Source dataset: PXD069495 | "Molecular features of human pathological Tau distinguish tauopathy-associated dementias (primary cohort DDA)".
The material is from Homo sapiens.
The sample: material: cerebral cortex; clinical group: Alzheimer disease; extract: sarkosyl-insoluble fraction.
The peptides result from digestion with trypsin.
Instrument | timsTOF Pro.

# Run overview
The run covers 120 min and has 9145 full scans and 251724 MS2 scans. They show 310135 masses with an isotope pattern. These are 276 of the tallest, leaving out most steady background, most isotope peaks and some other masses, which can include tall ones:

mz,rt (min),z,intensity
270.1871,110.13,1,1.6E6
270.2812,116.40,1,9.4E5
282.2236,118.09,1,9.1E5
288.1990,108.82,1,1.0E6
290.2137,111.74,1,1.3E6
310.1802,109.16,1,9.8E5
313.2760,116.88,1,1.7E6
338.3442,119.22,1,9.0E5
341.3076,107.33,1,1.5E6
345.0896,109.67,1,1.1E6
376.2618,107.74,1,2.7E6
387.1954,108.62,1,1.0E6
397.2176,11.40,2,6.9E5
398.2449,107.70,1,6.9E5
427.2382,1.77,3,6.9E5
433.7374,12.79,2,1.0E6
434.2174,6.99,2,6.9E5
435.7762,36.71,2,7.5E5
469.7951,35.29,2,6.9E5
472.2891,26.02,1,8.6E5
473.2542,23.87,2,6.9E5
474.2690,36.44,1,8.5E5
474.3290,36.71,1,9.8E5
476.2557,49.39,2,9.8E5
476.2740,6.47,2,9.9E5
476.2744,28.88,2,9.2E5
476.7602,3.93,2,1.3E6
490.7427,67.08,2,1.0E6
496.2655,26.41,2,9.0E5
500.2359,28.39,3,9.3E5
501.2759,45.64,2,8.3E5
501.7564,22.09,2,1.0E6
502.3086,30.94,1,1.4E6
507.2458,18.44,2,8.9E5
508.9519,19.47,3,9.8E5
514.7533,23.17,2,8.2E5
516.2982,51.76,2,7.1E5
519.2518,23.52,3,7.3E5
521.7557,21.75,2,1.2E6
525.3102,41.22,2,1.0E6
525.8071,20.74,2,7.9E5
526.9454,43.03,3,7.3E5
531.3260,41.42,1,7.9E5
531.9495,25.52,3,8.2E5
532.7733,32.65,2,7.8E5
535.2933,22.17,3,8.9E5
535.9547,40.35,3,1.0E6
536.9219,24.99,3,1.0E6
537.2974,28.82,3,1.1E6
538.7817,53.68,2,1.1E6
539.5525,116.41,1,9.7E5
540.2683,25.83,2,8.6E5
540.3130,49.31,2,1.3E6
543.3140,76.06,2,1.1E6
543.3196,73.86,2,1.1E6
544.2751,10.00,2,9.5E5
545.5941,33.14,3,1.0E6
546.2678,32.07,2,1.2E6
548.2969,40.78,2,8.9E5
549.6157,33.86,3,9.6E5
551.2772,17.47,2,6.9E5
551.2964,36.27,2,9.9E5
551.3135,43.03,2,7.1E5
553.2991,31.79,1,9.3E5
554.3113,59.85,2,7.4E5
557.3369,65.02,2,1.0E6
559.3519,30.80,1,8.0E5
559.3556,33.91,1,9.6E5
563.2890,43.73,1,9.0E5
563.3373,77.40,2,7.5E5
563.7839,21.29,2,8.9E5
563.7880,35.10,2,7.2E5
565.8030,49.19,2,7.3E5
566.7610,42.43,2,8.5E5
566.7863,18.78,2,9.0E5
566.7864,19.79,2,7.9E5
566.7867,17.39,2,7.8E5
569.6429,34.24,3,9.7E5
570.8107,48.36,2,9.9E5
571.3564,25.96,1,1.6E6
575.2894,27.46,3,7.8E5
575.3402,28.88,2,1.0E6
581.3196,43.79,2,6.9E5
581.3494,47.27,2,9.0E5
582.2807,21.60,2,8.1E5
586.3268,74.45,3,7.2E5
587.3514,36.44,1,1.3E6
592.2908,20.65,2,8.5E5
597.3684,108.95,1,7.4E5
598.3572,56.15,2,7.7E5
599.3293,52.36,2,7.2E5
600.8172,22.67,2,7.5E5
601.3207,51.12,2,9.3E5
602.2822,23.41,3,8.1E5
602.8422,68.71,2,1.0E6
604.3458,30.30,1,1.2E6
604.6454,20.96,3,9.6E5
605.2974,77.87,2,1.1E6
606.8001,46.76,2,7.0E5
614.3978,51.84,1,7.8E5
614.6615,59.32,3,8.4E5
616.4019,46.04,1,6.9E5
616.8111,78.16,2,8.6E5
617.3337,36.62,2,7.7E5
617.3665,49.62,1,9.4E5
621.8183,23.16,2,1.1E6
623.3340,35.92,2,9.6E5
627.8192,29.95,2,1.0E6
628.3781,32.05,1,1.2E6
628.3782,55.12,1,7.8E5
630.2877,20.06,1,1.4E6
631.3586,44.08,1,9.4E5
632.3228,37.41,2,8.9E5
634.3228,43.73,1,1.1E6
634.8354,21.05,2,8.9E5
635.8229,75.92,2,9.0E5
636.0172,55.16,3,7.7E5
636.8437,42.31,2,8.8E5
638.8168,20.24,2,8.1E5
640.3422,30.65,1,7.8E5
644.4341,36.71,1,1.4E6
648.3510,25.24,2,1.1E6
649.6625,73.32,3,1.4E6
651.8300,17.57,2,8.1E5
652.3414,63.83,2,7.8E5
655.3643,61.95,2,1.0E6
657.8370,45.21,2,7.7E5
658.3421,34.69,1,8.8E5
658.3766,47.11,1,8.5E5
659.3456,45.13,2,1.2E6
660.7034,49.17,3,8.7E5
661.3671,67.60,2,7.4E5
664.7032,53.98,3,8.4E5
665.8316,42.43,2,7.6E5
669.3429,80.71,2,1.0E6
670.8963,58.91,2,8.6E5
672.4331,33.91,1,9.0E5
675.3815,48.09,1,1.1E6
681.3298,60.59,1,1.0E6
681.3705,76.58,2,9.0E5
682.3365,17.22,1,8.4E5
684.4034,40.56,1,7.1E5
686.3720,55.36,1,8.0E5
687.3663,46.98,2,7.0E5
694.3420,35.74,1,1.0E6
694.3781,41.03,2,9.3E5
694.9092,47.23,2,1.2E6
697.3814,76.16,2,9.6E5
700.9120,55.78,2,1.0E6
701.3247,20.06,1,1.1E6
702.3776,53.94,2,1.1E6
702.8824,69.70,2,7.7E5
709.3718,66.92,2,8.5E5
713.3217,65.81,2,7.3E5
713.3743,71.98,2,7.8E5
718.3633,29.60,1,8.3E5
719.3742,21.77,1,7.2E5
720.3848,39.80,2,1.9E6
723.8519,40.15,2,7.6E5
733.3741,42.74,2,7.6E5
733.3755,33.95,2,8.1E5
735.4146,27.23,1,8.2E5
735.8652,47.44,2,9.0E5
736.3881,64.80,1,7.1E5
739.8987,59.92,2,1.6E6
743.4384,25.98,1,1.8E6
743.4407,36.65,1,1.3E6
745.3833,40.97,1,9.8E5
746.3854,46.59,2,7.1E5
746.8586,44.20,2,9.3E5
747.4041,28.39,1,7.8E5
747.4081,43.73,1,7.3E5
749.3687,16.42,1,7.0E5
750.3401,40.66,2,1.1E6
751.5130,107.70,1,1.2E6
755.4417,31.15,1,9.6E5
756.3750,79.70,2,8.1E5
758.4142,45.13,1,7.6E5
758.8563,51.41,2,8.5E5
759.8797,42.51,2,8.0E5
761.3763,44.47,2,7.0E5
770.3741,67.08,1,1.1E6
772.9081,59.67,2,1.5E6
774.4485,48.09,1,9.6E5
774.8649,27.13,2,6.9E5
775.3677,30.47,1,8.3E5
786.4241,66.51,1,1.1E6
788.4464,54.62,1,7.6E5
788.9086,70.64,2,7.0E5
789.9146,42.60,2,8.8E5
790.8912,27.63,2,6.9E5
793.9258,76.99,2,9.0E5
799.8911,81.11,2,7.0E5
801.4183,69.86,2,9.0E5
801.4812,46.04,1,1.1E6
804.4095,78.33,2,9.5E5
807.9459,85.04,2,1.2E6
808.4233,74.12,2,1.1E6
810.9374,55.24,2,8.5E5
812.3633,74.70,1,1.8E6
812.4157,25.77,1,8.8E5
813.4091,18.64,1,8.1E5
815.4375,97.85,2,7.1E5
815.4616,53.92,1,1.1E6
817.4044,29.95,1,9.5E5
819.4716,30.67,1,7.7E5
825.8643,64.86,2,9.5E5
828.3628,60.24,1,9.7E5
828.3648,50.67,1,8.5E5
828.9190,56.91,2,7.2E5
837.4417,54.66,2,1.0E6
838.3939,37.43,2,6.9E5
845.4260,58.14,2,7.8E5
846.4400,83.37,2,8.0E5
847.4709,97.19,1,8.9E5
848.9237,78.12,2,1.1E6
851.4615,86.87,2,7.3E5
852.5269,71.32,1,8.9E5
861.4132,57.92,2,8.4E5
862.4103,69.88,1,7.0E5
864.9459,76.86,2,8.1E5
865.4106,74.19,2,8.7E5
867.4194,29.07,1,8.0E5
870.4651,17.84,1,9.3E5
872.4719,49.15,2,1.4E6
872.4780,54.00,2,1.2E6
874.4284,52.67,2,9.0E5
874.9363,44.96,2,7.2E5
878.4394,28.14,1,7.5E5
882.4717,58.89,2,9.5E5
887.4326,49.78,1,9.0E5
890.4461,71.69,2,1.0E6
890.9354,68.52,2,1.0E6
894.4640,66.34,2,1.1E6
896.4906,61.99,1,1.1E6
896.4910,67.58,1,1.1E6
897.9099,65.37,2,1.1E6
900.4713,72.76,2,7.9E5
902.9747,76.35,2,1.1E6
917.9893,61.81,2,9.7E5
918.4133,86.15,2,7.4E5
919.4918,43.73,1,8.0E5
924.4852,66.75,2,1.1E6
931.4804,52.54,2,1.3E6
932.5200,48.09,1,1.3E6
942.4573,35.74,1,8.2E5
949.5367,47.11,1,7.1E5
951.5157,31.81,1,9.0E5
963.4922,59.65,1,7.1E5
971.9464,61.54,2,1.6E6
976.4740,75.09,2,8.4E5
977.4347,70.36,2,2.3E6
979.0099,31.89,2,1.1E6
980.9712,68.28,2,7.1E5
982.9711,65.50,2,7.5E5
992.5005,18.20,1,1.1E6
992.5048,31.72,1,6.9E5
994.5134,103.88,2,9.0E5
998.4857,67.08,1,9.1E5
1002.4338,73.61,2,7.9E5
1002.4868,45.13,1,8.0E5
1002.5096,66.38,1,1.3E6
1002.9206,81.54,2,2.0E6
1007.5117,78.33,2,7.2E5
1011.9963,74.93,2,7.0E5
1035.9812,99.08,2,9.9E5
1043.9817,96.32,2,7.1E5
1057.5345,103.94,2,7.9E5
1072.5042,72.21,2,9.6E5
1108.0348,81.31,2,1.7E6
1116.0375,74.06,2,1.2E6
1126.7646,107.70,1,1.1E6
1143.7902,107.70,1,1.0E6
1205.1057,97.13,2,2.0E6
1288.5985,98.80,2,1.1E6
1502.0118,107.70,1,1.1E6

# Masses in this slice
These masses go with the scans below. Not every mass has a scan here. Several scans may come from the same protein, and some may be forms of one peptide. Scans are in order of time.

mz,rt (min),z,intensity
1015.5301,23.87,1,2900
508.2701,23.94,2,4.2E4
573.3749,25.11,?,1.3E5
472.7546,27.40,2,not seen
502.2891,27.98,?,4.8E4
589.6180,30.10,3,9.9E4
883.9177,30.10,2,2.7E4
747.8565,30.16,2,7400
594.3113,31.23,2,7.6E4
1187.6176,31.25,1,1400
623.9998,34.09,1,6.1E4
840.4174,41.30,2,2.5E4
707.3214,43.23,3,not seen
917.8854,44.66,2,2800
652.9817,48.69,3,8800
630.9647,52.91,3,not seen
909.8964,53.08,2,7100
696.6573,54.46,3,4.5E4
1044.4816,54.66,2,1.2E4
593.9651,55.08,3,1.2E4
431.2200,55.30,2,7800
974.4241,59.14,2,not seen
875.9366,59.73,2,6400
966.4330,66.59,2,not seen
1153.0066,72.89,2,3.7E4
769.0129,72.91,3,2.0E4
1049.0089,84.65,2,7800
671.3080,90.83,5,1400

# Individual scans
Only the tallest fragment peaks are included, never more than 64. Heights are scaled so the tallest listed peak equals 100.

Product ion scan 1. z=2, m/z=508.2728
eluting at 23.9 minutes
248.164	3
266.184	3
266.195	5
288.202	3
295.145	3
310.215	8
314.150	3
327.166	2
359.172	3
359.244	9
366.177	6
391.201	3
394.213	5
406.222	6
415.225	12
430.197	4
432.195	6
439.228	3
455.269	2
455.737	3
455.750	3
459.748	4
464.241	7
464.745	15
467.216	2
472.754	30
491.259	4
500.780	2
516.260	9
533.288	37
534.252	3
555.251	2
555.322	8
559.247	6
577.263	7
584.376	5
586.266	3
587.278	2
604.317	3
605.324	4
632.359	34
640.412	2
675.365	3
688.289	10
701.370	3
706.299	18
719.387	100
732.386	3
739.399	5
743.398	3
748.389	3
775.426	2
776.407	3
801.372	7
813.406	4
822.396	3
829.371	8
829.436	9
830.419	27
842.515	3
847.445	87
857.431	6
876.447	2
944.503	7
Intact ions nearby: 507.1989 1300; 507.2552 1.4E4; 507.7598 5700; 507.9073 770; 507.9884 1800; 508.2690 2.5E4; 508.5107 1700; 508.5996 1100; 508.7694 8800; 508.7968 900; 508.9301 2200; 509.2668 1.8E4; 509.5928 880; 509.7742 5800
Annotated peaks: 288.202 -> y2, 359.244 -> y3, 366.177 -> b4-H2O, 415.225 -> y7-H2O 2+, 432.195 -> internal-SVC(+71.04)A, 464.241 -> y8-NH3 2+, 472.754 -> y8 2+, 516.260 -> y4-NH3, 533.288 -> y4, 586.266 -> internal-PQSVC(+71.04), 632.359 -> y5, 701.370 -> y6-H2O, 719.387 -> y6, 829.436 -> y7-H2O, 830.419 -> y7-NH3, 847.445 -> y7, 944.503 -> y8
Match: APQSVC(+71.04)ALR
Probability: 99%
From: Alpha-2-macroglobulin (A2M, P01023)

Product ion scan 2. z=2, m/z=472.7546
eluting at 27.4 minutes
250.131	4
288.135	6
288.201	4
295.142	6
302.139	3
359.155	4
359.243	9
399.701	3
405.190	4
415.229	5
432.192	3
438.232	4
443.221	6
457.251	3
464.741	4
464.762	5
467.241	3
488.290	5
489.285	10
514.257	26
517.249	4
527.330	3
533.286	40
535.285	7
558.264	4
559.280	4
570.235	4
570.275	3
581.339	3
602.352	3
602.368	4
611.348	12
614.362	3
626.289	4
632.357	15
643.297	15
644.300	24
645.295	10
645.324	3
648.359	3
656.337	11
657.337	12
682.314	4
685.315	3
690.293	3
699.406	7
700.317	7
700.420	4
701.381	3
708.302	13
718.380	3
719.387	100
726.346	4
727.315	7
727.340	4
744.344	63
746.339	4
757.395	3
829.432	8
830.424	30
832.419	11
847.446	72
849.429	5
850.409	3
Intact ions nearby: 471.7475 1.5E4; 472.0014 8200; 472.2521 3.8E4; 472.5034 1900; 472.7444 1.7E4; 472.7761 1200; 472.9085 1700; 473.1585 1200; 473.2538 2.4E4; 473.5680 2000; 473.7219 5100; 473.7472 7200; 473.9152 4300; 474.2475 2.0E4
Relative to scan 1, this peptide measures about 71.04 Da lighter. Recurring here: scan 1's y2, y3, y4, y5, y6 and y7.
Annotated peaks: 288.201 -> y2, 295.142 -> b3-H2O, 359.243 -> y3, 432.192 -> internal-SVC(+71.04)A, 533.286 -> y4, 632.357 -> y5, 701.381 -> y6-H2O, 719.387 -> y6, 829.432 -> y7-H2O, 830.424 -> y7-NH3, 847.446 -> y7
Match: PQSVC(+71.04)ALR
Probability: 99%
From: Alpha-2-macroglobulin (A2M, P01023)

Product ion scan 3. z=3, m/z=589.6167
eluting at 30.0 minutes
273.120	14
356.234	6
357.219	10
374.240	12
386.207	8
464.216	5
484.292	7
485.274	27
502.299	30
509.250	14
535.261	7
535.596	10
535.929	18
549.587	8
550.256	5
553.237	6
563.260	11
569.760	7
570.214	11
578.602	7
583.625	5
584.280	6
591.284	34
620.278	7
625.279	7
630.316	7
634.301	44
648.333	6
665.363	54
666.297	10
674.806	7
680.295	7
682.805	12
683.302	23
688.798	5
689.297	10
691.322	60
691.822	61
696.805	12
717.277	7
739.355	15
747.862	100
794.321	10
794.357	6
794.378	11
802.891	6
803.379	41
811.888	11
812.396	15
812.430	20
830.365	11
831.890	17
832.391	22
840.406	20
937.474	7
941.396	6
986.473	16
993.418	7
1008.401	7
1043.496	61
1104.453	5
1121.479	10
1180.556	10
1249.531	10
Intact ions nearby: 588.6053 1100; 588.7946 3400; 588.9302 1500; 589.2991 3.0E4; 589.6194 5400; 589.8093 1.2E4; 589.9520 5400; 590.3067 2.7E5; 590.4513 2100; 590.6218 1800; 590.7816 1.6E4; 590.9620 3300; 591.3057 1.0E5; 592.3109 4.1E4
Annotated peaks: 273.120 -> b3, 357.219 -> y3-NH3, 374.240 -> y3, 386.207 -> b4, 484.292 -> y4-H2O, 485.274 -> y4-NH3, 502.299 -> y4, 634.301 -> y10 2+, 648.333 -> y5-NH3, 665.363 -> y5, 682.805 -> y11-NH3 2+, 688.798 -> b12-NH3 2+, 691.322 -> y11 2+, 691.822 -> y11 2+ isotope, 739.355 -> y12-NH3 2+, 747.862 -> y12 2+, 802.891 -> y13-H2O 2+, 803.379 -> y13-NH3 2+, 811.888 -> y13 2+, 812.396 -> y13 2+ isotope, 812.430 -> y6, 831.890 -> y14-NH3 2+, 832.391 -> y14-NH3 2+ isotope, 840.406 -> y14 2+, 986.473 -> y7, 1043.496 -> y8, 1180.556 -> y9
Match: SGQLNSHGC(+71.04)FYQQVK
Probability: 99%
From: Alpha-2-macroglobulin (A2M, P01023)

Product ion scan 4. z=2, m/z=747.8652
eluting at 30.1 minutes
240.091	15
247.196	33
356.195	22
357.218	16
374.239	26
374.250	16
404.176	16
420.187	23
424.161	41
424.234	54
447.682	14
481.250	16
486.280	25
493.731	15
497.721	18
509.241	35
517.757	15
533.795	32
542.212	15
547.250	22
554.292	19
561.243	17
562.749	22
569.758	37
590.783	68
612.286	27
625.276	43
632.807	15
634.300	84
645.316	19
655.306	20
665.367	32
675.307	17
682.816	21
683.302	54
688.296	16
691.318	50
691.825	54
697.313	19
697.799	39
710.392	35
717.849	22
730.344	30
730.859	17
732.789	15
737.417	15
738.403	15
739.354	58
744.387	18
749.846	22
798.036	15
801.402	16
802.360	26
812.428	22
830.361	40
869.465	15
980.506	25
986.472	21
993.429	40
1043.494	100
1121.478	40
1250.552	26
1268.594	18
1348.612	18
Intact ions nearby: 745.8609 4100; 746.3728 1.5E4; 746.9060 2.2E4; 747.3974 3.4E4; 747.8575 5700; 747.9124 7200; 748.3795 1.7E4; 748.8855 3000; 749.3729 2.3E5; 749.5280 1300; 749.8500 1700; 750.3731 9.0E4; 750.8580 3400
Compared with scan 3, this peptide measures about 272.11 Da lighter. Shared peaks include scan 3's y3, y5, y6, y7, y8, y10 2+ and y11 2+.
Annotated peaks: 356.195 -> internal-QQV, 357.218 -> y3-NH3, 374.239 -> y3, 420.187 -> internal-YQQ, 481.250 -> a5, 509.241 -> b5, 561.243 -> b9 2+, 590.783 -> y9 2+, 625.276 -> b10 2+, 634.300 -> y10 2+, 665.367 -> y5, 682.816 -> y11-NH3 2+, 683.302 -> b6, 691.318 -> y11 2+, 691.825 -> y11 2+ isotope, 739.354 -> precursor-NH3 2+, 802.360 -> a7, 812.428 -> y6, 830.361 -> b7, 986.472 -> y7, 993.429 -> b8, 1043.494 -> y8, 1121.478 -> b9, 1250.552 -> y10-NH3, 1348.612 -> b11
Match: LNSHGC(+71.04)FYQQVK
Probability: 99%
From: Alpha-2-macroglobulin (A2M, P01023)

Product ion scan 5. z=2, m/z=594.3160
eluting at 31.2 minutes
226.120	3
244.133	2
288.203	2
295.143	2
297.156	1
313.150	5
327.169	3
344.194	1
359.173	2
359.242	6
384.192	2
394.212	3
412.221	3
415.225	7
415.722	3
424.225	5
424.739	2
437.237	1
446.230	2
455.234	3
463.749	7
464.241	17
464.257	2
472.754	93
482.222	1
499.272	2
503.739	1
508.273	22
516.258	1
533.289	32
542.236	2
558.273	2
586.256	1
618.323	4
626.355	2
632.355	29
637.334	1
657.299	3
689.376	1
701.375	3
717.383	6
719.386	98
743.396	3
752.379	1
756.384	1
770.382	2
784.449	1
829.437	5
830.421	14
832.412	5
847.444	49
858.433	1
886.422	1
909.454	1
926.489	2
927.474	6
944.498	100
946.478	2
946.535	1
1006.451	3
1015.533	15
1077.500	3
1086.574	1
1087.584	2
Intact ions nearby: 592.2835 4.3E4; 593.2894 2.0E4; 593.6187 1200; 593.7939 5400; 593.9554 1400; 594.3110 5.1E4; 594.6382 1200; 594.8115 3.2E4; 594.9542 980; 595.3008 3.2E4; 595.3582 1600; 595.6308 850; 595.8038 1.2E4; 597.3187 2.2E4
Relative to scan 1, the neutral mass is about 172.09 Da heavier. The peaks in common include scan 1's y2, y3, y4, y5, y6, y7, y8 and y8 2+.
Annotated peaks: 226.120 -> b3-H2O, 244.133 -> b3, 288.203 -> y2, 295.143 -> internal-PQS-H2O, 297.156 -> internal-APQ, 313.150 -> internal-PQS, 359.173 -> internal-C(+71.04)AL, 359.242 -> y3, 412.221 -> internal-PQSV, 415.225 -> y7-H2O 2+, 424.225 -> y7 2+, 463.749 -> y8-H2O 2+, 464.241 -> y8-NH3 2+, 472.754 -> y8 2+, 499.272 -> y9-H2O 2+, 508.273 -> y9 2+, 516.258 -> y4-NH3, 533.289 -> y4, 632.355 -> y5, 637.334 -> b7-H2O, 657.299 -> internal-PQSVC(+71.04)A, 701.375 -> y6-H2O, 719.386 -> y6, 829.437 -> y7-H2O, 830.421 -> y7-NH3, 847.444 -> y7, 926.489 -> y8-H2O, 927.474 -> y8-NH3, 944.498 -> y8, 1015.533 -> y9, 1086.574 -> y10
Match: TAAPQSVC(+71.04)ALR
Probability: 99%
From: Alpha-2-macroglobulin (A2M, P01023)

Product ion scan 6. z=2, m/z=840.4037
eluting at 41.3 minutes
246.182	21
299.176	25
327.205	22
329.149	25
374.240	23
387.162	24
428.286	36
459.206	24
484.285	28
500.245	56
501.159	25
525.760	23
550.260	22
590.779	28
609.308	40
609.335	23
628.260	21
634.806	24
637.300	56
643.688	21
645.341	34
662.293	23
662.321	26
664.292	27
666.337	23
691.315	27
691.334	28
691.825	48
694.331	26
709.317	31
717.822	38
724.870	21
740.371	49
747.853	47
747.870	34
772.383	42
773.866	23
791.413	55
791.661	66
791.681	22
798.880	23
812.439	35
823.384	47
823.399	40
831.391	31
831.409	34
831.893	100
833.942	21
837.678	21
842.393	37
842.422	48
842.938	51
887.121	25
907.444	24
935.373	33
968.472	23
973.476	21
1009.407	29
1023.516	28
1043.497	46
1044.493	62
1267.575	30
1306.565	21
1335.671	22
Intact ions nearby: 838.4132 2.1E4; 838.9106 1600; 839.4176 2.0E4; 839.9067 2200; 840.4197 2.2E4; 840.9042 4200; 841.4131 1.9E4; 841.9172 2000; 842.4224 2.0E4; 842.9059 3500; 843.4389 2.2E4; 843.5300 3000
Against scan 3, this peptide measures about 87.04 Da lighter. Shared peaks include that scan's y3, y6, y8, y11 2+ and y12 2+. Shifted by that mass, divided by the ion's charge: scan 3's b4 to 299.176 (b3 here), y10 2+ to 590.779 (y9 2+ here).
Annotated peaks: 246.182 -> y2, 299.176 -> b3, 374.240 -> y3, 484.285 -> y4-H2O, 500.245 -> b5, 590.779 -> y9 2+, 609.308 -> a6, 637.300 -> b6, 691.315 -> y11 2+, 694.331 -> b7, 717.822 -> b12 2+, 747.853 -> y12 2+, 812.439 -> y6, 831.391 -> precursor-H2O 2+, 831.893 -> precursor-NH3 2+, 1043.497 -> y8, 1267.575 -> y10, 1306.565 -> b11
Match: GQLNSHGC(+71.04)FYQQVK
Probability: 99%
From: Alpha-2-macroglobulin (A2M, P01023)

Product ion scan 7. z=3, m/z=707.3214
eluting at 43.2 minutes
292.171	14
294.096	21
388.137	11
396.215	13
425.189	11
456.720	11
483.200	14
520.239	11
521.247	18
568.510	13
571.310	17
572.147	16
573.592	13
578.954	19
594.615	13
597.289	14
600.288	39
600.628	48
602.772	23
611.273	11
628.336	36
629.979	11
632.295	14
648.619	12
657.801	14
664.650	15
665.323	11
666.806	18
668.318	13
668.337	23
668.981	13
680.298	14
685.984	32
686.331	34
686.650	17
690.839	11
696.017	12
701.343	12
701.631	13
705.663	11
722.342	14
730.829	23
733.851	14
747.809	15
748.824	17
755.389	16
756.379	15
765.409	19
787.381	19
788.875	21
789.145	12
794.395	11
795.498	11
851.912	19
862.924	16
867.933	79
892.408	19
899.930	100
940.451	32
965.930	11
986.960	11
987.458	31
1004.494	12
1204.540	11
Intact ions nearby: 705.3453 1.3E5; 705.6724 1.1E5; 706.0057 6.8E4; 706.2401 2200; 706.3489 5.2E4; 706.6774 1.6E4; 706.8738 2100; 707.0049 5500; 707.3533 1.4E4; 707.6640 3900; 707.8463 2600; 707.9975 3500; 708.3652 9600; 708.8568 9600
Annotated peaks: 294.096 -> a2, 456.720 -> y8 2+, 483.200 -> b4-CH4SO, 521.247 -> y9 2+, 571.310 -> y5, 600.288 -> y15 3+, 600.628 -> y15 3+ isotope, 602.772 -> y10 2+, 628.336 -> y6, 657.801 -> y11-H2O 2+, 666.806 -> y11 2+, 685.984 -> precursor-CH4SO 3+, 701.631 -> precursor-NH3 3+, 730.829 -> y12 2+, 765.409 -> y7, 787.381 -> y13 2+, 867.933 -> y15-CH4SO 2+, 899.930 -> y15 2+, 986.960 -> y16 2+, 1204.540 -> y10
Match: M(+15.99)C(+71.04)PQLQQYEM(+15.99)HGPEGLR
Probability: 99%
From: Alpha-2-macroglobulin (A2M, P01023)

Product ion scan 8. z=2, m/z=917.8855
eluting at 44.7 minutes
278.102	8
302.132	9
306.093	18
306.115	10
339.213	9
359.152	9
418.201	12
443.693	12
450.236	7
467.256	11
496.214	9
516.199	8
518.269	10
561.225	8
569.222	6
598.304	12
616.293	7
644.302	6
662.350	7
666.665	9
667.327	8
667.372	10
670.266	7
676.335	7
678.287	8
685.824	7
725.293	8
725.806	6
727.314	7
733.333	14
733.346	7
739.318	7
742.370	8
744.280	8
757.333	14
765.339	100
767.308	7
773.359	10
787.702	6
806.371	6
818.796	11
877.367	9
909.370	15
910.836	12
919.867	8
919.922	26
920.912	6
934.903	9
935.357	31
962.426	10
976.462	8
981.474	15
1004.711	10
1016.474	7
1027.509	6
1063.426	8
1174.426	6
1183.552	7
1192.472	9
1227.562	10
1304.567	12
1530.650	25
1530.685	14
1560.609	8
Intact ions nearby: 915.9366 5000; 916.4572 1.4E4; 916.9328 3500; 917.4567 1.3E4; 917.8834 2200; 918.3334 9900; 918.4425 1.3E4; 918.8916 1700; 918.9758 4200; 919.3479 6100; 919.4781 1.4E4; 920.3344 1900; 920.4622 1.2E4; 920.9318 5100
Annotated peaks: 278.102 -> a2, 302.132 -> y3, 306.093 -> b2, 359.152 -> y4, 496.214 -> y5, 733.333 -> y13-CH4SO 2+, 765.339 -> y13 2+, 767.308 -> b12 2+, 909.370 -> precursor-NH3 2+, 935.357 -> y8, 1063.426 -> y9, 1174.426 -> y10-NH3, 1304.567 -> y11
Match: MC(+71.04)PQLQQYEM(+15.99)HGPEG
Probability: 99%
From: Alpha-2-macroglobulin (A2M, P01023)

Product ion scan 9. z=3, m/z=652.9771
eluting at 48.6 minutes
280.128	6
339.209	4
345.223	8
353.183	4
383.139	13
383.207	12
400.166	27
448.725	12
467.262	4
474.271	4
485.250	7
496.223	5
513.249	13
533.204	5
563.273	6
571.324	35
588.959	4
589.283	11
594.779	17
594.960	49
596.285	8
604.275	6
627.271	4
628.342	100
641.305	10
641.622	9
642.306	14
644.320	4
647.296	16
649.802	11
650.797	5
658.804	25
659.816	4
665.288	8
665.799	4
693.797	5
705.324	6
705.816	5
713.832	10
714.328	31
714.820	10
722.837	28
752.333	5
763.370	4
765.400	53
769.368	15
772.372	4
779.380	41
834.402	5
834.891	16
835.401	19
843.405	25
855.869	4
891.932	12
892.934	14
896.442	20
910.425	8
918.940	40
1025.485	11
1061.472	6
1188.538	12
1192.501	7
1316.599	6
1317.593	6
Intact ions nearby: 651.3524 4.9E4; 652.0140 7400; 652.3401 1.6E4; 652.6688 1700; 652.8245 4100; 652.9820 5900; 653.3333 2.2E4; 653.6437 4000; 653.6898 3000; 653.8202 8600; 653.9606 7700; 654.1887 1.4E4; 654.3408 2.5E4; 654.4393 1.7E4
Relative to scan 7, this peptide measures about 163.03 Da lighter. Shared peaks include scan 7's y5, y6 and y7.
Annotated peaks: 345.223 -> y3, 383.139 -> b3-NH3, 383.207 -> y7 2+, 400.166 -> b3, 448.725 -> y8 2+, 467.262 -> internal-PQLQ, 474.271 -> y4, 485.250 -> a4, 496.223 -> b4-NH3, 513.249 -> b4, 571.324 -> y5, 594.779 -> y10 2+, 594.960 -> y15 3+, 628.342 -> y6, 641.305 -> b5, 647.296 -> precursor-NH3 3+, 649.802 -> y11-H2O 2+, 658.804 -> y11 2+, 665.288 -> b10 2+, 693.797 -> b11 2+, 713.832 -> y12-H2O 2+, 714.328 -> y12-NH3 2+, 722.837 -> y12 2+, 752.333 -> b6-NH3, 765.400 -> y7, 769.368 -> b6, 779.380 -> y13 2+, 834.402 -> y14-H2O 2+, 834.891 -> y14-NH3 2+, 835.401 -> y14-NH3 2+ isotope, 843.405 -> y14 2+, 891.932 -> y15 2+, 896.442 -> y8, 1025.485 -> y9, 1061.472 -> b8, 1188.538 -> y10, 1192.501 -> b9, 1316.599 -> y11, 1317.593 -> y11 isotope
Match: C(+71.04)PQLQQYEMHGPEGLR
Probability: 99%
From: Alpha-2-macroglobulin (A2M, P01023)

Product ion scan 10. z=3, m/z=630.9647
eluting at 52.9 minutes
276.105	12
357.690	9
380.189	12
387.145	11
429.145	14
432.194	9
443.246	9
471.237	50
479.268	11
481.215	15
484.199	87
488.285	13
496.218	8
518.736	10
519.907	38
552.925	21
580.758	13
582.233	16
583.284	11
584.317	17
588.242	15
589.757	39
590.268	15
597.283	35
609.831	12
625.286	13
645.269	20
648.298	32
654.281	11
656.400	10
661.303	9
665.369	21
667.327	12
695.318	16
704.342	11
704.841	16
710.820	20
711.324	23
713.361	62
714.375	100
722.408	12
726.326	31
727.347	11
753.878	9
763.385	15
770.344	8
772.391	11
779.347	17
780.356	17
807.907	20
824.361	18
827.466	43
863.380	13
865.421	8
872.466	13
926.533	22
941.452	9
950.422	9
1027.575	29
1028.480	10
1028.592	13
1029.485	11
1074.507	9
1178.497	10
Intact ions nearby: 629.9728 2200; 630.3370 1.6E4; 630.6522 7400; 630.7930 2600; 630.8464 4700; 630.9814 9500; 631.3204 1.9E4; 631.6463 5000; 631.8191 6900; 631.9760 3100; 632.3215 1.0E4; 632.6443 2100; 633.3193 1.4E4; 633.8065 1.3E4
Annotated peaks: 387.145 -> y3, 432.194 -> y7 2+, 471.237 -> b4, 484.199 -> y4, 552.925 -> y14 3+, 580.758 -> y10-H2O 2+, 582.233 -> internal-PMSHE, 583.284 -> b10 2+, 584.317 -> b5, 589.757 -> y10 2+, 597.283 -> y5, 625.286 -> precursor-NH3 3+, 645.269 -> y11-H2O 2+, 654.281 -> y11 2+, 695.318 -> internal-PMSHEL, 704.342 -> b12 2+, 704.841 -> b12 2+ isotope, 710.820 -> y12 2+, 711.324 -> y12 2+ isotope, 713.361 -> b6, 726.326 -> y6, 770.344 -> y13-H2O 2+, 779.347 -> y13 2+, 863.380 -> y7, 941.452 -> b8, 950.422 -> y8, 1028.480 -> b9, 1029.485 -> b9 isotope, 1178.497 -> y10
Match: SFVHLEPMSHELPC(+71.04)GH
Probability: 99%
From: Alpha-2-macroglobulin (A2M, P01023)

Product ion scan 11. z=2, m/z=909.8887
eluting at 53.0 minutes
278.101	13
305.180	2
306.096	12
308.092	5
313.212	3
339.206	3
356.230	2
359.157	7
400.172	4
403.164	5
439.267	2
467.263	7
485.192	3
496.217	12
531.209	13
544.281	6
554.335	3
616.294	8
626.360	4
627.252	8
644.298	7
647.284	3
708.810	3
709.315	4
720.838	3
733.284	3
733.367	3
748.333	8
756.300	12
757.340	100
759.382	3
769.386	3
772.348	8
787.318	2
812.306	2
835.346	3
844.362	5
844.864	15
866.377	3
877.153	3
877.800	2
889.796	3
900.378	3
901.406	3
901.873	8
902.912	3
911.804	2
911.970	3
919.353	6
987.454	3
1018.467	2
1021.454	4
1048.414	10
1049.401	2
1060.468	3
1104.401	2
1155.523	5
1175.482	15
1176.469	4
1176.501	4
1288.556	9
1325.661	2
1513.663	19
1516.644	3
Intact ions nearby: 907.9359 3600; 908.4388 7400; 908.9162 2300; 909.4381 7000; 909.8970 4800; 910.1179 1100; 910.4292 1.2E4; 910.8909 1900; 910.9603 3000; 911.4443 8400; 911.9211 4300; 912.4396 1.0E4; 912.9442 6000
Against scan 8, the neutral mass is about 15.99 Da lighter. The peaks in common include scan 8's b2, y4 and y5. Shifted by that mass, divided by the ion's charge: that scan's y8 to 919.353, y11 to 1288.556, y13 2+ to 757.340.
Annotated peaks: 278.101 -> a2, 306.096 -> b2, 359.157 -> y4, 467.263 -> internal-PQLQ, 496.217 -> y5, 531.209 -> b4, 616.294 -> a5, 627.252 -> y6, 644.298 -> b5, 708.810 -> y12 2+, 709.315 -> y12 2+ isotope, 748.333 -> y13-H2O 2+, 756.300 -> y7, 757.340 -> y13 2+, 772.348 -> b6, 835.346 -> y14-H2O 2+, 844.362 -> y14 2+, 919.353 -> y8, 1175.482 -> y10, 1288.556 -> y11, 1513.663 -> y13
Match: MC(+71.04)PQLQQYEMHGPEG
Probability: 99%
From: Alpha-2-macroglobulin (A2M, P01023)

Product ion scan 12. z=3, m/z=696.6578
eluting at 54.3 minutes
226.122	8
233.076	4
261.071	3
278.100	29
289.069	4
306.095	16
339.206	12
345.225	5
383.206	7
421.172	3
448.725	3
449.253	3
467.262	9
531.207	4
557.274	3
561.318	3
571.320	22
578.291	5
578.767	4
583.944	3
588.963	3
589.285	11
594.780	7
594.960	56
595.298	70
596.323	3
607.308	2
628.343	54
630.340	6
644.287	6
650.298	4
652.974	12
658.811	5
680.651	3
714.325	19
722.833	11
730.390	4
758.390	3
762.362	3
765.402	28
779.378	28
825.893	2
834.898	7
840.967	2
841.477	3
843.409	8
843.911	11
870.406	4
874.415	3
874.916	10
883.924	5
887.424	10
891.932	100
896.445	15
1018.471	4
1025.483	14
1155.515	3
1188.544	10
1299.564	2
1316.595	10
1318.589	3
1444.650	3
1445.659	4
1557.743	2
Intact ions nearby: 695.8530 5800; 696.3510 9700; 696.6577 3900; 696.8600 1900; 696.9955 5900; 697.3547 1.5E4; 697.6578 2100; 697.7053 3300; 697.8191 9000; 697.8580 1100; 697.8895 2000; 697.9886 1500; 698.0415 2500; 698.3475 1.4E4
Relative to scan 7, the neutral mass is about 31.99 Da lighter. Recurring here: scan 7's y5, y6 and y7.
Annotated peaks: 278.100 -> a2, 306.095 -> b2, 339.206 -> internal-PQL, 345.225 -> y3, 383.206 -> y7 2+, 421.172 -> internal-QYE, 448.725 -> y8 2+, 467.262 -> internal-PQLQ, 531.207 -> b4, 571.320 -> y5, 594.780 -> y10 2+, 594.960 -> y15 3+, 595.298 -> y15 3+ isotope, 628.343 -> y6, 644.287 -> b5, 650.298 -> y11-NH3 2+, 652.974 -> y16 3+, 658.811 -> y11 2+, 714.325 -> y12-NH3 2+, 722.833 -> y12 2+, 758.390 -> internal-PQLQQY, 765.402 -> y7, 779.378 -> y13 2+, 834.898 -> y14-NH3 2+, 843.409 -> y14 2+, 843.911 -> y14 2+ isotope, 891.932 -> y15 2+, 896.445 -> y8, 1025.483 -> y9, 1188.544 -> y10, 1299.564 -> y11-NH3, 1316.595 -> y11, 1444.650 -> y12, 1445.659 -> y12 isotope, 1557.743 -> y13
Match: MC(+71.04)PQLQQYEMHGPEGLR
Probability: 99%
From: Alpha-2-macroglobulin (A2M, P01023)

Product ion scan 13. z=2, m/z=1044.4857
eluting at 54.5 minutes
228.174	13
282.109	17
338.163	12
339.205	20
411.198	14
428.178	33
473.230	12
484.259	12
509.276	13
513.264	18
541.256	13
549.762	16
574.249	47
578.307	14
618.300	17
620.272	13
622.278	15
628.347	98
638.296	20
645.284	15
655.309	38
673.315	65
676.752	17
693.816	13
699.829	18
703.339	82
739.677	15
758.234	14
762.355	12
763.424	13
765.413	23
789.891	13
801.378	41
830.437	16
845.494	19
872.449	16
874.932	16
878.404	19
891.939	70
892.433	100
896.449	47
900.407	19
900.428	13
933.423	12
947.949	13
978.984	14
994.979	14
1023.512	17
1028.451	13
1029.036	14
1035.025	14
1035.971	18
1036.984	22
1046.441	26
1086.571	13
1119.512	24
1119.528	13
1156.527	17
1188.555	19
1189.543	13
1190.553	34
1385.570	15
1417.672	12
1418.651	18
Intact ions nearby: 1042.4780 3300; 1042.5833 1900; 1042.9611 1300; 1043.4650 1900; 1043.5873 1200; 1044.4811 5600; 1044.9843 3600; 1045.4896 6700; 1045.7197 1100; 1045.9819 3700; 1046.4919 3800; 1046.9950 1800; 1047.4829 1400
Same neutral mass as scan 12, in a different charge state and at about the same time. Recurring here: that scan's y6, y7, y8, y10 and y15 2+.
Annotated peaks: 339.205 -> internal-PQL, 628.347 -> y6, 765.413 -> y7, 891.939 -> y15 2+, 892.433 -> y15 2+ isotope, 896.449 -> y8, 900.407 -> b7, 1035.971 -> precursor-NH3 2+, 1046.441 -> b8-NH3, 1188.555 -> y10
Match: MC(+71.04)PQLQQYEMHGPEGLR
Probability: 90%
From: Alpha-2-macroglobulin (A2M, P01023)

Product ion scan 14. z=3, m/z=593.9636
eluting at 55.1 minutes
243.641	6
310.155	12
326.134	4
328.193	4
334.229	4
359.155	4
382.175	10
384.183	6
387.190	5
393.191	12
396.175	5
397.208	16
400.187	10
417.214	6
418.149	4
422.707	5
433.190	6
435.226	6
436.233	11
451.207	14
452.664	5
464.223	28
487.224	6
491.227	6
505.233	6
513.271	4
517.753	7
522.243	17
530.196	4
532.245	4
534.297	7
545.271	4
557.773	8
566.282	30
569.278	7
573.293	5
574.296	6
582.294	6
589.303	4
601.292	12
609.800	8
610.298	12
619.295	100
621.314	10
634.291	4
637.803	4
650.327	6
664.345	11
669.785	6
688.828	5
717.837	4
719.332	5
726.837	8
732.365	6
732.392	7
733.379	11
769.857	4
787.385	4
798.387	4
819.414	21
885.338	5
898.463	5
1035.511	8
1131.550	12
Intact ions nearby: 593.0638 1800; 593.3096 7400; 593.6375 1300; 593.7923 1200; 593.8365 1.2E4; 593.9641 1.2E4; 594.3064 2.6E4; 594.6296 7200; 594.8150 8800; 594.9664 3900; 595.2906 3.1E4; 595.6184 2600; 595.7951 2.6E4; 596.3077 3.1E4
Annotated peaks: 310.155 -> y6 2+, 328.193 -> b3, 393.191 -> internal-PASH, 397.208 -> b4-H2O, 400.187 -> internal-SPSQ, 433.190 -> y4-H2O, 435.226 -> internal-LSFS, 451.207 -> y4, 464.223 -> internal-PASHA, 513.271 -> internal-PSQSL, 517.753 -> y10 2+, 522.243 -> y5, 557.773 -> y11-NH3 2+, 566.282 -> y11 2+, 601.292 -> y6-H2O, 609.800 -> y12 2+, 610.298 -> y12 2+ isotope, 619.295 -> y6, 717.837 -> y14-H2O 2+, 726.837 -> y14 2+, 732.392 -> y7, 819.414 -> y8, 1131.550 -> y11
Match: VDLSFSPSQSLPASHAH
Probability: 99%
From: Alpha-2-macroglobulin (A2M, P01023)

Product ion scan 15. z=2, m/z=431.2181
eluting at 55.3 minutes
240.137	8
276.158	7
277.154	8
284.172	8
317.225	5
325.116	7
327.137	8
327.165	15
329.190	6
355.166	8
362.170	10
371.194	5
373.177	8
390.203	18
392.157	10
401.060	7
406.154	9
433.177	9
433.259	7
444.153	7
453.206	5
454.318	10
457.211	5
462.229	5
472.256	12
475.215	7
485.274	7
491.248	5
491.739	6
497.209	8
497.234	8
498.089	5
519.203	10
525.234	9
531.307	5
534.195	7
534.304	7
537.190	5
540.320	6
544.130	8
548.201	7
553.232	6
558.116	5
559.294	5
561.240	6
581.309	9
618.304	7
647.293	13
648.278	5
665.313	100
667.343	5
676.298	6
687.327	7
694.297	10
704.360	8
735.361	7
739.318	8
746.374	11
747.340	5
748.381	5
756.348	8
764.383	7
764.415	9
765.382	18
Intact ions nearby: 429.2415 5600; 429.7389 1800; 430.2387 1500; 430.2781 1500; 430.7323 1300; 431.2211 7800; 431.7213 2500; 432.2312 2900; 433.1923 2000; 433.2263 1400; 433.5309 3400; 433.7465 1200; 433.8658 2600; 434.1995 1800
Annotated peaks: 276.158 -> y2, 371.194 -> b4, 373.177 -> y3-NH3, 390.203 -> y3, 491.248 -> y4, 665.313 -> y6, 746.374 -> y7-H2O, 764.383 -> y7
Match: PVSSTNEK
Probability: 98%
From: Alpha-2-macroglobulin (A2M, P01023)

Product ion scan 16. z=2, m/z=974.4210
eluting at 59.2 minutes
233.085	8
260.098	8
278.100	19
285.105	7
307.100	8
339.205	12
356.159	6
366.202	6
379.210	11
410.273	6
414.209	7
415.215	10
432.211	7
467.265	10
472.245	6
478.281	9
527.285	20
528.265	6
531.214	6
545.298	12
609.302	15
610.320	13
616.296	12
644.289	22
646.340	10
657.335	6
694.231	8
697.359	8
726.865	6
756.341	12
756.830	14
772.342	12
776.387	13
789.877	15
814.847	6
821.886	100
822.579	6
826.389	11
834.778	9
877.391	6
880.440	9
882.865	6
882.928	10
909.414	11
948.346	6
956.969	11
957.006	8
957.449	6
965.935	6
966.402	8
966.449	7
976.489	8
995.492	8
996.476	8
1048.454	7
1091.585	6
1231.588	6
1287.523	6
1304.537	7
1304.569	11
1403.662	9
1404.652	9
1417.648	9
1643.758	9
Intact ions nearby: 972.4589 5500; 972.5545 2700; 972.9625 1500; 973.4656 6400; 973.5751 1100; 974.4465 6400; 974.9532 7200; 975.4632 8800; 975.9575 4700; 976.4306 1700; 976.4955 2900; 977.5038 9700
Relative to scan 11, this peptide measures about 129.06 Da heavier. The peaks in common include scan 11's b4, b5 and b6. Moved by the same mass, divided by the ion's charge: scan 11's y10 to 1304.569 (y11 here), y11 to 1417.648 (y12 here), y13 2+ to 821.886 (y14 2+ here).
Annotated peaks: 278.100 -> a2, 339.205 -> internal-PQL, 415.215 -> y4, 467.265 -> internal-PQLQ, 472.245 -> y5, 531.214 -> b4, 609.302 -> y6, 616.296 -> a5, 644.289 -> b5, 756.341 -> y7, 772.342 -> b6, 821.886 -> y14 2+, 965.935 -> precursor-NH3 2+, 1048.454 -> y9, 1287.523 -> y11-NH3, 1304.569 -> y11, 1417.648 -> y12
Match: MC(+71.04)PQLQQYEM(+15.99)HGPEGL
Probability: 99%
From: Alpha-2-macroglobulin (A2M, P01023)

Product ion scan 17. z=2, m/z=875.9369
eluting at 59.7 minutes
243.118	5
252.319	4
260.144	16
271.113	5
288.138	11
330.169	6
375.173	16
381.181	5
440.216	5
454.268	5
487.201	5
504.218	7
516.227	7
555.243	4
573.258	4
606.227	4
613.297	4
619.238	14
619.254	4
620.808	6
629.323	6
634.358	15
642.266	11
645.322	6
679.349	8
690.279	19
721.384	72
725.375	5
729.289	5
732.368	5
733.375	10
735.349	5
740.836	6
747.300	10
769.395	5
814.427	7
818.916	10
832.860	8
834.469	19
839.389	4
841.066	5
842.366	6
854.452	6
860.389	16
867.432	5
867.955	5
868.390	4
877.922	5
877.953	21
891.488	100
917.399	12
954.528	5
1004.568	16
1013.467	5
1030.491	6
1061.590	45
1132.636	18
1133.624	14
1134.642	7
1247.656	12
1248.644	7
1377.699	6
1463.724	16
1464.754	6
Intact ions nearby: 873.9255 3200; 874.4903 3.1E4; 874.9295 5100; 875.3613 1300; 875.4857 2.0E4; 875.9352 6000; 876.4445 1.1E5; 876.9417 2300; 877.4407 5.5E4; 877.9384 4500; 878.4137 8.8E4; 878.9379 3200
Annotated peaks: 260.144 -> a2, 288.138 -> b2, 330.169 -> internal-LSE, 375.173 -> b3, 504.218 -> b4, 619.238 -> b5, 634.358 -> y6, 690.279 -> b6, 721.384 -> y7, 729.289 -> b7-H2O, 732.368 -> y15 2+, 747.300 -> b7, 834.469 -> y8, 842.366 -> b8-H2O, 860.389 -> b8, 867.432 -> precursor-NH3 2+, 891.488 -> y9, 917.399 -> b9, 1004.568 -> y10, 1030.491 -> b10, 1061.590 -> y11, 1132.636 -> y12, 1247.656 -> y13, 1463.724 -> y15
Match: C(+71.04)LSEDAGLGISSTASLR
Probability: 99%
From: Alpha-2-macroglobulin (A2M, P01023) (or a close relative)

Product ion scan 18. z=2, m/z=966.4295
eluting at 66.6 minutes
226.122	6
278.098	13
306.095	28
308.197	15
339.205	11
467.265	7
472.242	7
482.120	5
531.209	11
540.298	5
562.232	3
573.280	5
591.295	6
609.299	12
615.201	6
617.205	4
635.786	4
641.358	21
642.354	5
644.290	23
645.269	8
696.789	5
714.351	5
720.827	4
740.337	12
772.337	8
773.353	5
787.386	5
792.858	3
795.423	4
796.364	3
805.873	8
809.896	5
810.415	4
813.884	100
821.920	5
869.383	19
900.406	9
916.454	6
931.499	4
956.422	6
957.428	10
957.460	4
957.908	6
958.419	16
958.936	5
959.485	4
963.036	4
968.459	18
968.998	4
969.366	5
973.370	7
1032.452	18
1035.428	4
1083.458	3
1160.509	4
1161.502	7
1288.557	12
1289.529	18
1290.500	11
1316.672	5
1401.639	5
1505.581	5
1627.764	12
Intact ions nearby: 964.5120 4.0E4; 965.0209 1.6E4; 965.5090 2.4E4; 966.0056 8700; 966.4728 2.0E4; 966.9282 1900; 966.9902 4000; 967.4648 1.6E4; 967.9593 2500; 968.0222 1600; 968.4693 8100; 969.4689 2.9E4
Against scan 16, this peptide measures about 15.98 Da lighter. Shared peaks include that scan's b4, b5, b6, y5 and y6. Moved by the same mass, divided by the ion's charge: that scan's y9 to 1032.452, y12 to 1401.639, y14 2+ to 813.884.
Annotated peaks: 278.098 -> a2, 306.095 -> b2, 339.205 -> internal-PQL, 467.265 -> internal-PQLQ, 472.242 -> y5, 531.209 -> b4, 591.295 -> y6-H2O, 609.299 -> y6, 635.786 -> y11-H2O 2+, 644.290 -> b5, 740.337 -> y7, 772.337 -> b6, 813.884 -> y14 2+, 869.383 -> y8, 900.406 -> b7, 957.428 -> precursor-H2O 2+, 957.908 -> precursor-NH3 2+, 1032.452 -> y9, 1160.509 -> y10, 1288.557 -> y11, 1401.639 -> y12
Match: MC(+71.04)PQLQQYEMHGPEGL
Probability: 99%
From: Alpha-2-macroglobulin (A2M, P01023)

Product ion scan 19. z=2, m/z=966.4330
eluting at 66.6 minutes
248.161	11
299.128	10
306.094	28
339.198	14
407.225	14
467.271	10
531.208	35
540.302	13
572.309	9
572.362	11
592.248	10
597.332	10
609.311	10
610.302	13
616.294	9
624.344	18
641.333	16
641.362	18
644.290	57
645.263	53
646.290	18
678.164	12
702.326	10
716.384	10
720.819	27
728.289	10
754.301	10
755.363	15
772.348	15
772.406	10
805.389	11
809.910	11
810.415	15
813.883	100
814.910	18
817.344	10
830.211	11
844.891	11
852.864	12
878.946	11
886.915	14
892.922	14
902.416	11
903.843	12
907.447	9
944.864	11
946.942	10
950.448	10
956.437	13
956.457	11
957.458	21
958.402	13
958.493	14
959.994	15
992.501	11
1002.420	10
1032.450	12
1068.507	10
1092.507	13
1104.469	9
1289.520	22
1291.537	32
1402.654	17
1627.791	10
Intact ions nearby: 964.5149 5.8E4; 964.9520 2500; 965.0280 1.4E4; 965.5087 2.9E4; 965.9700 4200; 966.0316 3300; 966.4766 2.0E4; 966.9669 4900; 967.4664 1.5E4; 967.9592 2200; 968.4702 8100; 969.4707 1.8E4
The same precursor as scan 18 and at about the same time. The peaks in common include that scan's b2, b4, b5, b6, y9 and y14 2+.
Annotated peaks: 306.094 -> b2, 531.208 -> b4, 616.294 -> a5, 644.290 -> b5, 772.348 -> b6, 813.883 -> y14 2+, 1032.450 -> y9
Match: MC(+71.04)PQLQQYEMHGPEGL
Probability: 80%
From: Alpha-2-macroglobulin (A2M, P01023), if the peptide is right

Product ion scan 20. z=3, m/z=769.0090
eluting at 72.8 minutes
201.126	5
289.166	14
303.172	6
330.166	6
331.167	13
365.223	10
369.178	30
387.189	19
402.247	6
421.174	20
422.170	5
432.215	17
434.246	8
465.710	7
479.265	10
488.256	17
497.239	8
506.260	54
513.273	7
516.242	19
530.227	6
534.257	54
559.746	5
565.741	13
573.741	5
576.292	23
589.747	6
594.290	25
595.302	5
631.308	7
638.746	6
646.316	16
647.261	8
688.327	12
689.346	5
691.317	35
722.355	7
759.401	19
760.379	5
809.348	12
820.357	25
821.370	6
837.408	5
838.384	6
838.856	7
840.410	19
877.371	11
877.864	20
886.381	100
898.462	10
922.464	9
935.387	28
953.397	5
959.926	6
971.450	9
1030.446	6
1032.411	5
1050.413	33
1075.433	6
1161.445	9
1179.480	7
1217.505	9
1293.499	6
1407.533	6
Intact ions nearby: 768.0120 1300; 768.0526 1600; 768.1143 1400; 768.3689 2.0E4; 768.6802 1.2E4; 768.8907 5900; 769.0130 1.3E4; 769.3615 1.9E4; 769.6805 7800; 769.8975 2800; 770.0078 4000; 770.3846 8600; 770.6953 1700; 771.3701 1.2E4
Annotated peaks: 201.126 -> a2, 289.166 -> y2, 330.166 -> b3, 369.178 -> b4-H2O, 387.189 -> b4, 402.247 -> y3, 506.260 -> a5, 516.242 -> b5-H2O, 534.257 -> b5, 576.292 -> y4, 589.747 -> y9 2+, 594.290 -> internal-PGPLND, 631.308 -> b6, 638.746 -> y10-NH3 2+, 647.261 -> y10 2+, 688.327 -> b7, 691.317 -> y5, 809.348 -> y13 2+, 820.357 -> y6, 877.371 -> y15-H2O 2+, 877.864 -> y15-NH3 2+, 886.381 -> y15 2+, 898.462 -> b9, 935.387 -> y7, 959.926 -> y16 2+, 1030.446 -> y18-NH3 2+, 1032.411 -> y8-H2O, 1050.413 -> y8, 1161.445 -> y9-NH3, 1293.499 -> y10, 1407.533 -> y11
Match: DLTGFPGPLNDQDN(+0.98)EDC(+71.04)INR
Probability: 99%
From: Alpha-2-macroglobulin (A2M, P01023)

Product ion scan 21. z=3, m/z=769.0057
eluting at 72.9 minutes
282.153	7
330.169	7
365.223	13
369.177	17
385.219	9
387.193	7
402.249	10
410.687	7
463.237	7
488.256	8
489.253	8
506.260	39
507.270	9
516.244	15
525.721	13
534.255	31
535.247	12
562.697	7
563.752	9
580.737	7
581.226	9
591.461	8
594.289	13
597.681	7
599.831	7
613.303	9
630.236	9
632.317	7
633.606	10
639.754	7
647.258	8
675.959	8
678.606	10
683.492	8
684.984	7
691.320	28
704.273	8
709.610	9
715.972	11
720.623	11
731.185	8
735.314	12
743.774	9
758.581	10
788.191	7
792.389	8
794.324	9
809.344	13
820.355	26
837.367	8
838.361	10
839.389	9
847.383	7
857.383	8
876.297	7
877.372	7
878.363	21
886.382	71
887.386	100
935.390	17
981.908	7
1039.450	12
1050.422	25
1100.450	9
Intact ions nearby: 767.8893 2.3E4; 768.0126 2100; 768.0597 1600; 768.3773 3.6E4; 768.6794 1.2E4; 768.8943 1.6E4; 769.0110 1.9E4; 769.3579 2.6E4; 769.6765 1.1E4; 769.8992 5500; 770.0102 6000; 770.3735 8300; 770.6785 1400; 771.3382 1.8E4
The same precursor as scan 20 and at about the same time. The peaks in common include that scan's y3, y5, y6, y7, y8, y10 2+, y13 2+ and y15 2+.
Annotated peaks: 330.169 -> b3, 369.177 -> b4-H2O, 385.219 -> y3-NH3, 387.193 -> b4, 402.249 -> y3, 410.687 -> y6 2+, 506.260 -> a5, 516.244 -> b5-H2O, 525.721 -> y8 2+, 534.255 -> b5, 580.737 -> y9-H2O 2+, 581.226 -> y9-NH3 2+, 594.289 -> internal-PGPLND, 613.303 -> b6-H2O, 647.258 -> y10 2+, 691.320 -> y5, 704.273 -> y11 2+, 809.344 -> y13 2+, 820.355 -> y6, 877.372 -> y15-H2O 2+, 886.382 -> y15 2+, 935.390 -> y7, 1050.422 -> y8
Match: DLTGFPGPLNDQDN(+0.98)EDC(+71.04)INR
Probability: 99%
From: Alpha-2-macroglobulin (A2M, P01023)

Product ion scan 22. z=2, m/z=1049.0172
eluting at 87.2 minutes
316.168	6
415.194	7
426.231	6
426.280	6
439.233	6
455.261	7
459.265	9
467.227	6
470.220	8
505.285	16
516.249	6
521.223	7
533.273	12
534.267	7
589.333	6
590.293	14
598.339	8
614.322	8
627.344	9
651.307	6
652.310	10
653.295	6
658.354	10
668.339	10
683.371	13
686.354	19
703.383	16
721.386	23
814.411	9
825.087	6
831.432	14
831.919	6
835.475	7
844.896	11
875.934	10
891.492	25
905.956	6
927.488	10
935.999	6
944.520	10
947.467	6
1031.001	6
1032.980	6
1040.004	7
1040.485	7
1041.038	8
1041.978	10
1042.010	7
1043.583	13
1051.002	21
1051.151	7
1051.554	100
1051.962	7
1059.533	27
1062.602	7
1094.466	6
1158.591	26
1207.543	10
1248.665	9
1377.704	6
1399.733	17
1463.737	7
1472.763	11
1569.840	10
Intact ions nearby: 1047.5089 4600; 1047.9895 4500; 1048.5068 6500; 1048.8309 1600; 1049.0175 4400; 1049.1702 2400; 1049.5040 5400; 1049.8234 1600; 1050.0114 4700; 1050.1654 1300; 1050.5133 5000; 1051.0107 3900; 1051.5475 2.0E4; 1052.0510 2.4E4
Compared with scan 17, this peptide measures about 346.16 Da heavier. The peaks in common include that scan's y7, y9 and y15.
Annotated peaks: 521.223 -> b5, 721.386 -> y7, 875.934 -> y17 2+, 891.492 -> y9, 1043.583 -> y11-H2O, 1463.737 -> y15
Match: AGAFC(+71.04)LSEDAGLGISSTASLR
Probability: 90%
From: Alpha-2-macroglobulin (A2M, P01023) (or a close relative)

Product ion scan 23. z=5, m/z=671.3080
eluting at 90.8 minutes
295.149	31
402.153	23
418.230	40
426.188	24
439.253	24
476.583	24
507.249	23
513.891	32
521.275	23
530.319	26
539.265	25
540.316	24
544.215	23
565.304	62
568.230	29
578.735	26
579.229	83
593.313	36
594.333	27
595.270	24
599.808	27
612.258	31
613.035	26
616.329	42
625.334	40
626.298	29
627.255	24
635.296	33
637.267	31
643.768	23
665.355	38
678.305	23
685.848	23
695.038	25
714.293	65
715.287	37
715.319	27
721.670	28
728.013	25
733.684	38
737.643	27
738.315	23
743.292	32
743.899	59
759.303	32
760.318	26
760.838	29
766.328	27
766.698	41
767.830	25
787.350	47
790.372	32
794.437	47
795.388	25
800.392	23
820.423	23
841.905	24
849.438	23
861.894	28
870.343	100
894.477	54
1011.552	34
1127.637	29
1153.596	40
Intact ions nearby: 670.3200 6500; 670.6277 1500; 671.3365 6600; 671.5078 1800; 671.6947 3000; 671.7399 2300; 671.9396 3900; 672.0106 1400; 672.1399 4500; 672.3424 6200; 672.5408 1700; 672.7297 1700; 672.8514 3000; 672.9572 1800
Annotated peaks: 418.230 -> y4, 565.304 -> y5, 579.229 -> b5, 616.329 -> y11-H2O 2+, 625.334 -> y11 2+, 870.343 -> b7, 1011.552 -> y9
Match: SPC(+71.04)YGYQWVSEEHEEAHHTAYLVFSPSK
Probability: 60%
From: Alpha-2-macroglobulin (A2M, P01023), if the peptide is right

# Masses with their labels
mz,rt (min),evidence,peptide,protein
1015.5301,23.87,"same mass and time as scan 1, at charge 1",APQSVC(+71.04)ALR,A2M
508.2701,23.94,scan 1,APQSVC(+71.04)ALR,A2M
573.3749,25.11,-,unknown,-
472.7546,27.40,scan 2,PQSVC(+71.04)ALR,A2M
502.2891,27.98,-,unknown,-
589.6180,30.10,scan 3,SGQLNSHGC(+71.04)FYQQVK,A2M
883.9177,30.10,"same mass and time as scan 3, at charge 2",SGQLNSHGC(+71.04)FYQQVK,A2M
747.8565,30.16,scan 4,LNSHGC(+71.04)FYQQVK,A2M
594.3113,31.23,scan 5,TAAPQSVC(+71.04)ALR,A2M
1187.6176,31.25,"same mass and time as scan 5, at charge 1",TAAPQSVC(+71.04)ALR,A2M
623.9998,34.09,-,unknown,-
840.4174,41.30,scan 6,GQLNSHGC(+71.04)FYQQVK,A2M
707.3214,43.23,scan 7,M(+15.99)C(+71.04)PQLQQYEM(+15.99)HGPEGLR,A2M
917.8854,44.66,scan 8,MC(+71.04)PQLQQYEM(+15.99)HGPEG,A2M
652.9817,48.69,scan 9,C(+71.04)PQLQQYEMHGPEGLR,A2M
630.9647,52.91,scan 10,SFVHLEPMSHELPC(+71.04)GH,A2M
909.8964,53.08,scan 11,MC(+71.04)PQLQQYEMHGPEG,A2M
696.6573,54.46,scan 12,MC(+71.04)PQLQQYEMHGPEGLR,A2M
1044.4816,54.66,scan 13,MC(+71.04)PQLQQYEMHGPEGLR,A2M
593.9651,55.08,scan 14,VDLSFSPSQSLPASHAH,A2M
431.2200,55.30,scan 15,PVSSTNEK,A2M
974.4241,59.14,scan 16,MC(+71.04)PQLQQYEM(+15.99)HGPEGL,A2M
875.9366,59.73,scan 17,C(+71.04)LSEDAGLGISSTASLR,A2M (or a close relative)
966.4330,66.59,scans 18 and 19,MC(+71.04)PQLQQYEMHGPEGL,A2M
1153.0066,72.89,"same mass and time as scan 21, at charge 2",DLTGFPGPLNDQDN(+0.98)EDC(+71.04)INR,A2M
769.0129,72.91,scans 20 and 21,DLTGFPGPLNDQDN(+0.98)EDC(+71.04)INR,A2M
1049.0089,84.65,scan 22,AGAFC(+71.04)LSEDAGLGISSTASLR,A2M (or a close relative)
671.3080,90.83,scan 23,SPC(+71.04)YGYQWVSEEHEEAHHTAYLVFSPSK (uncertain),"A2M, if the peptide is right"

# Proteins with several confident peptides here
- Scans 1, 2, 3, 4, 5, 6, 7, 8, 9, 10, 11, 12, 13, 14, 15, 16, 17, 18, 20, 21 and 22: 16 peptides of Alpha-2-macroglobulin (A2M, P01023). These scans cover residues 291-305, 457-472, 568-584, 588-598, 626-645, 657-664, 688-704 and 767-787 of its 1474 residues. 2 of the peptides could also come from a close relative. Scans 19 and 23 may belong here too.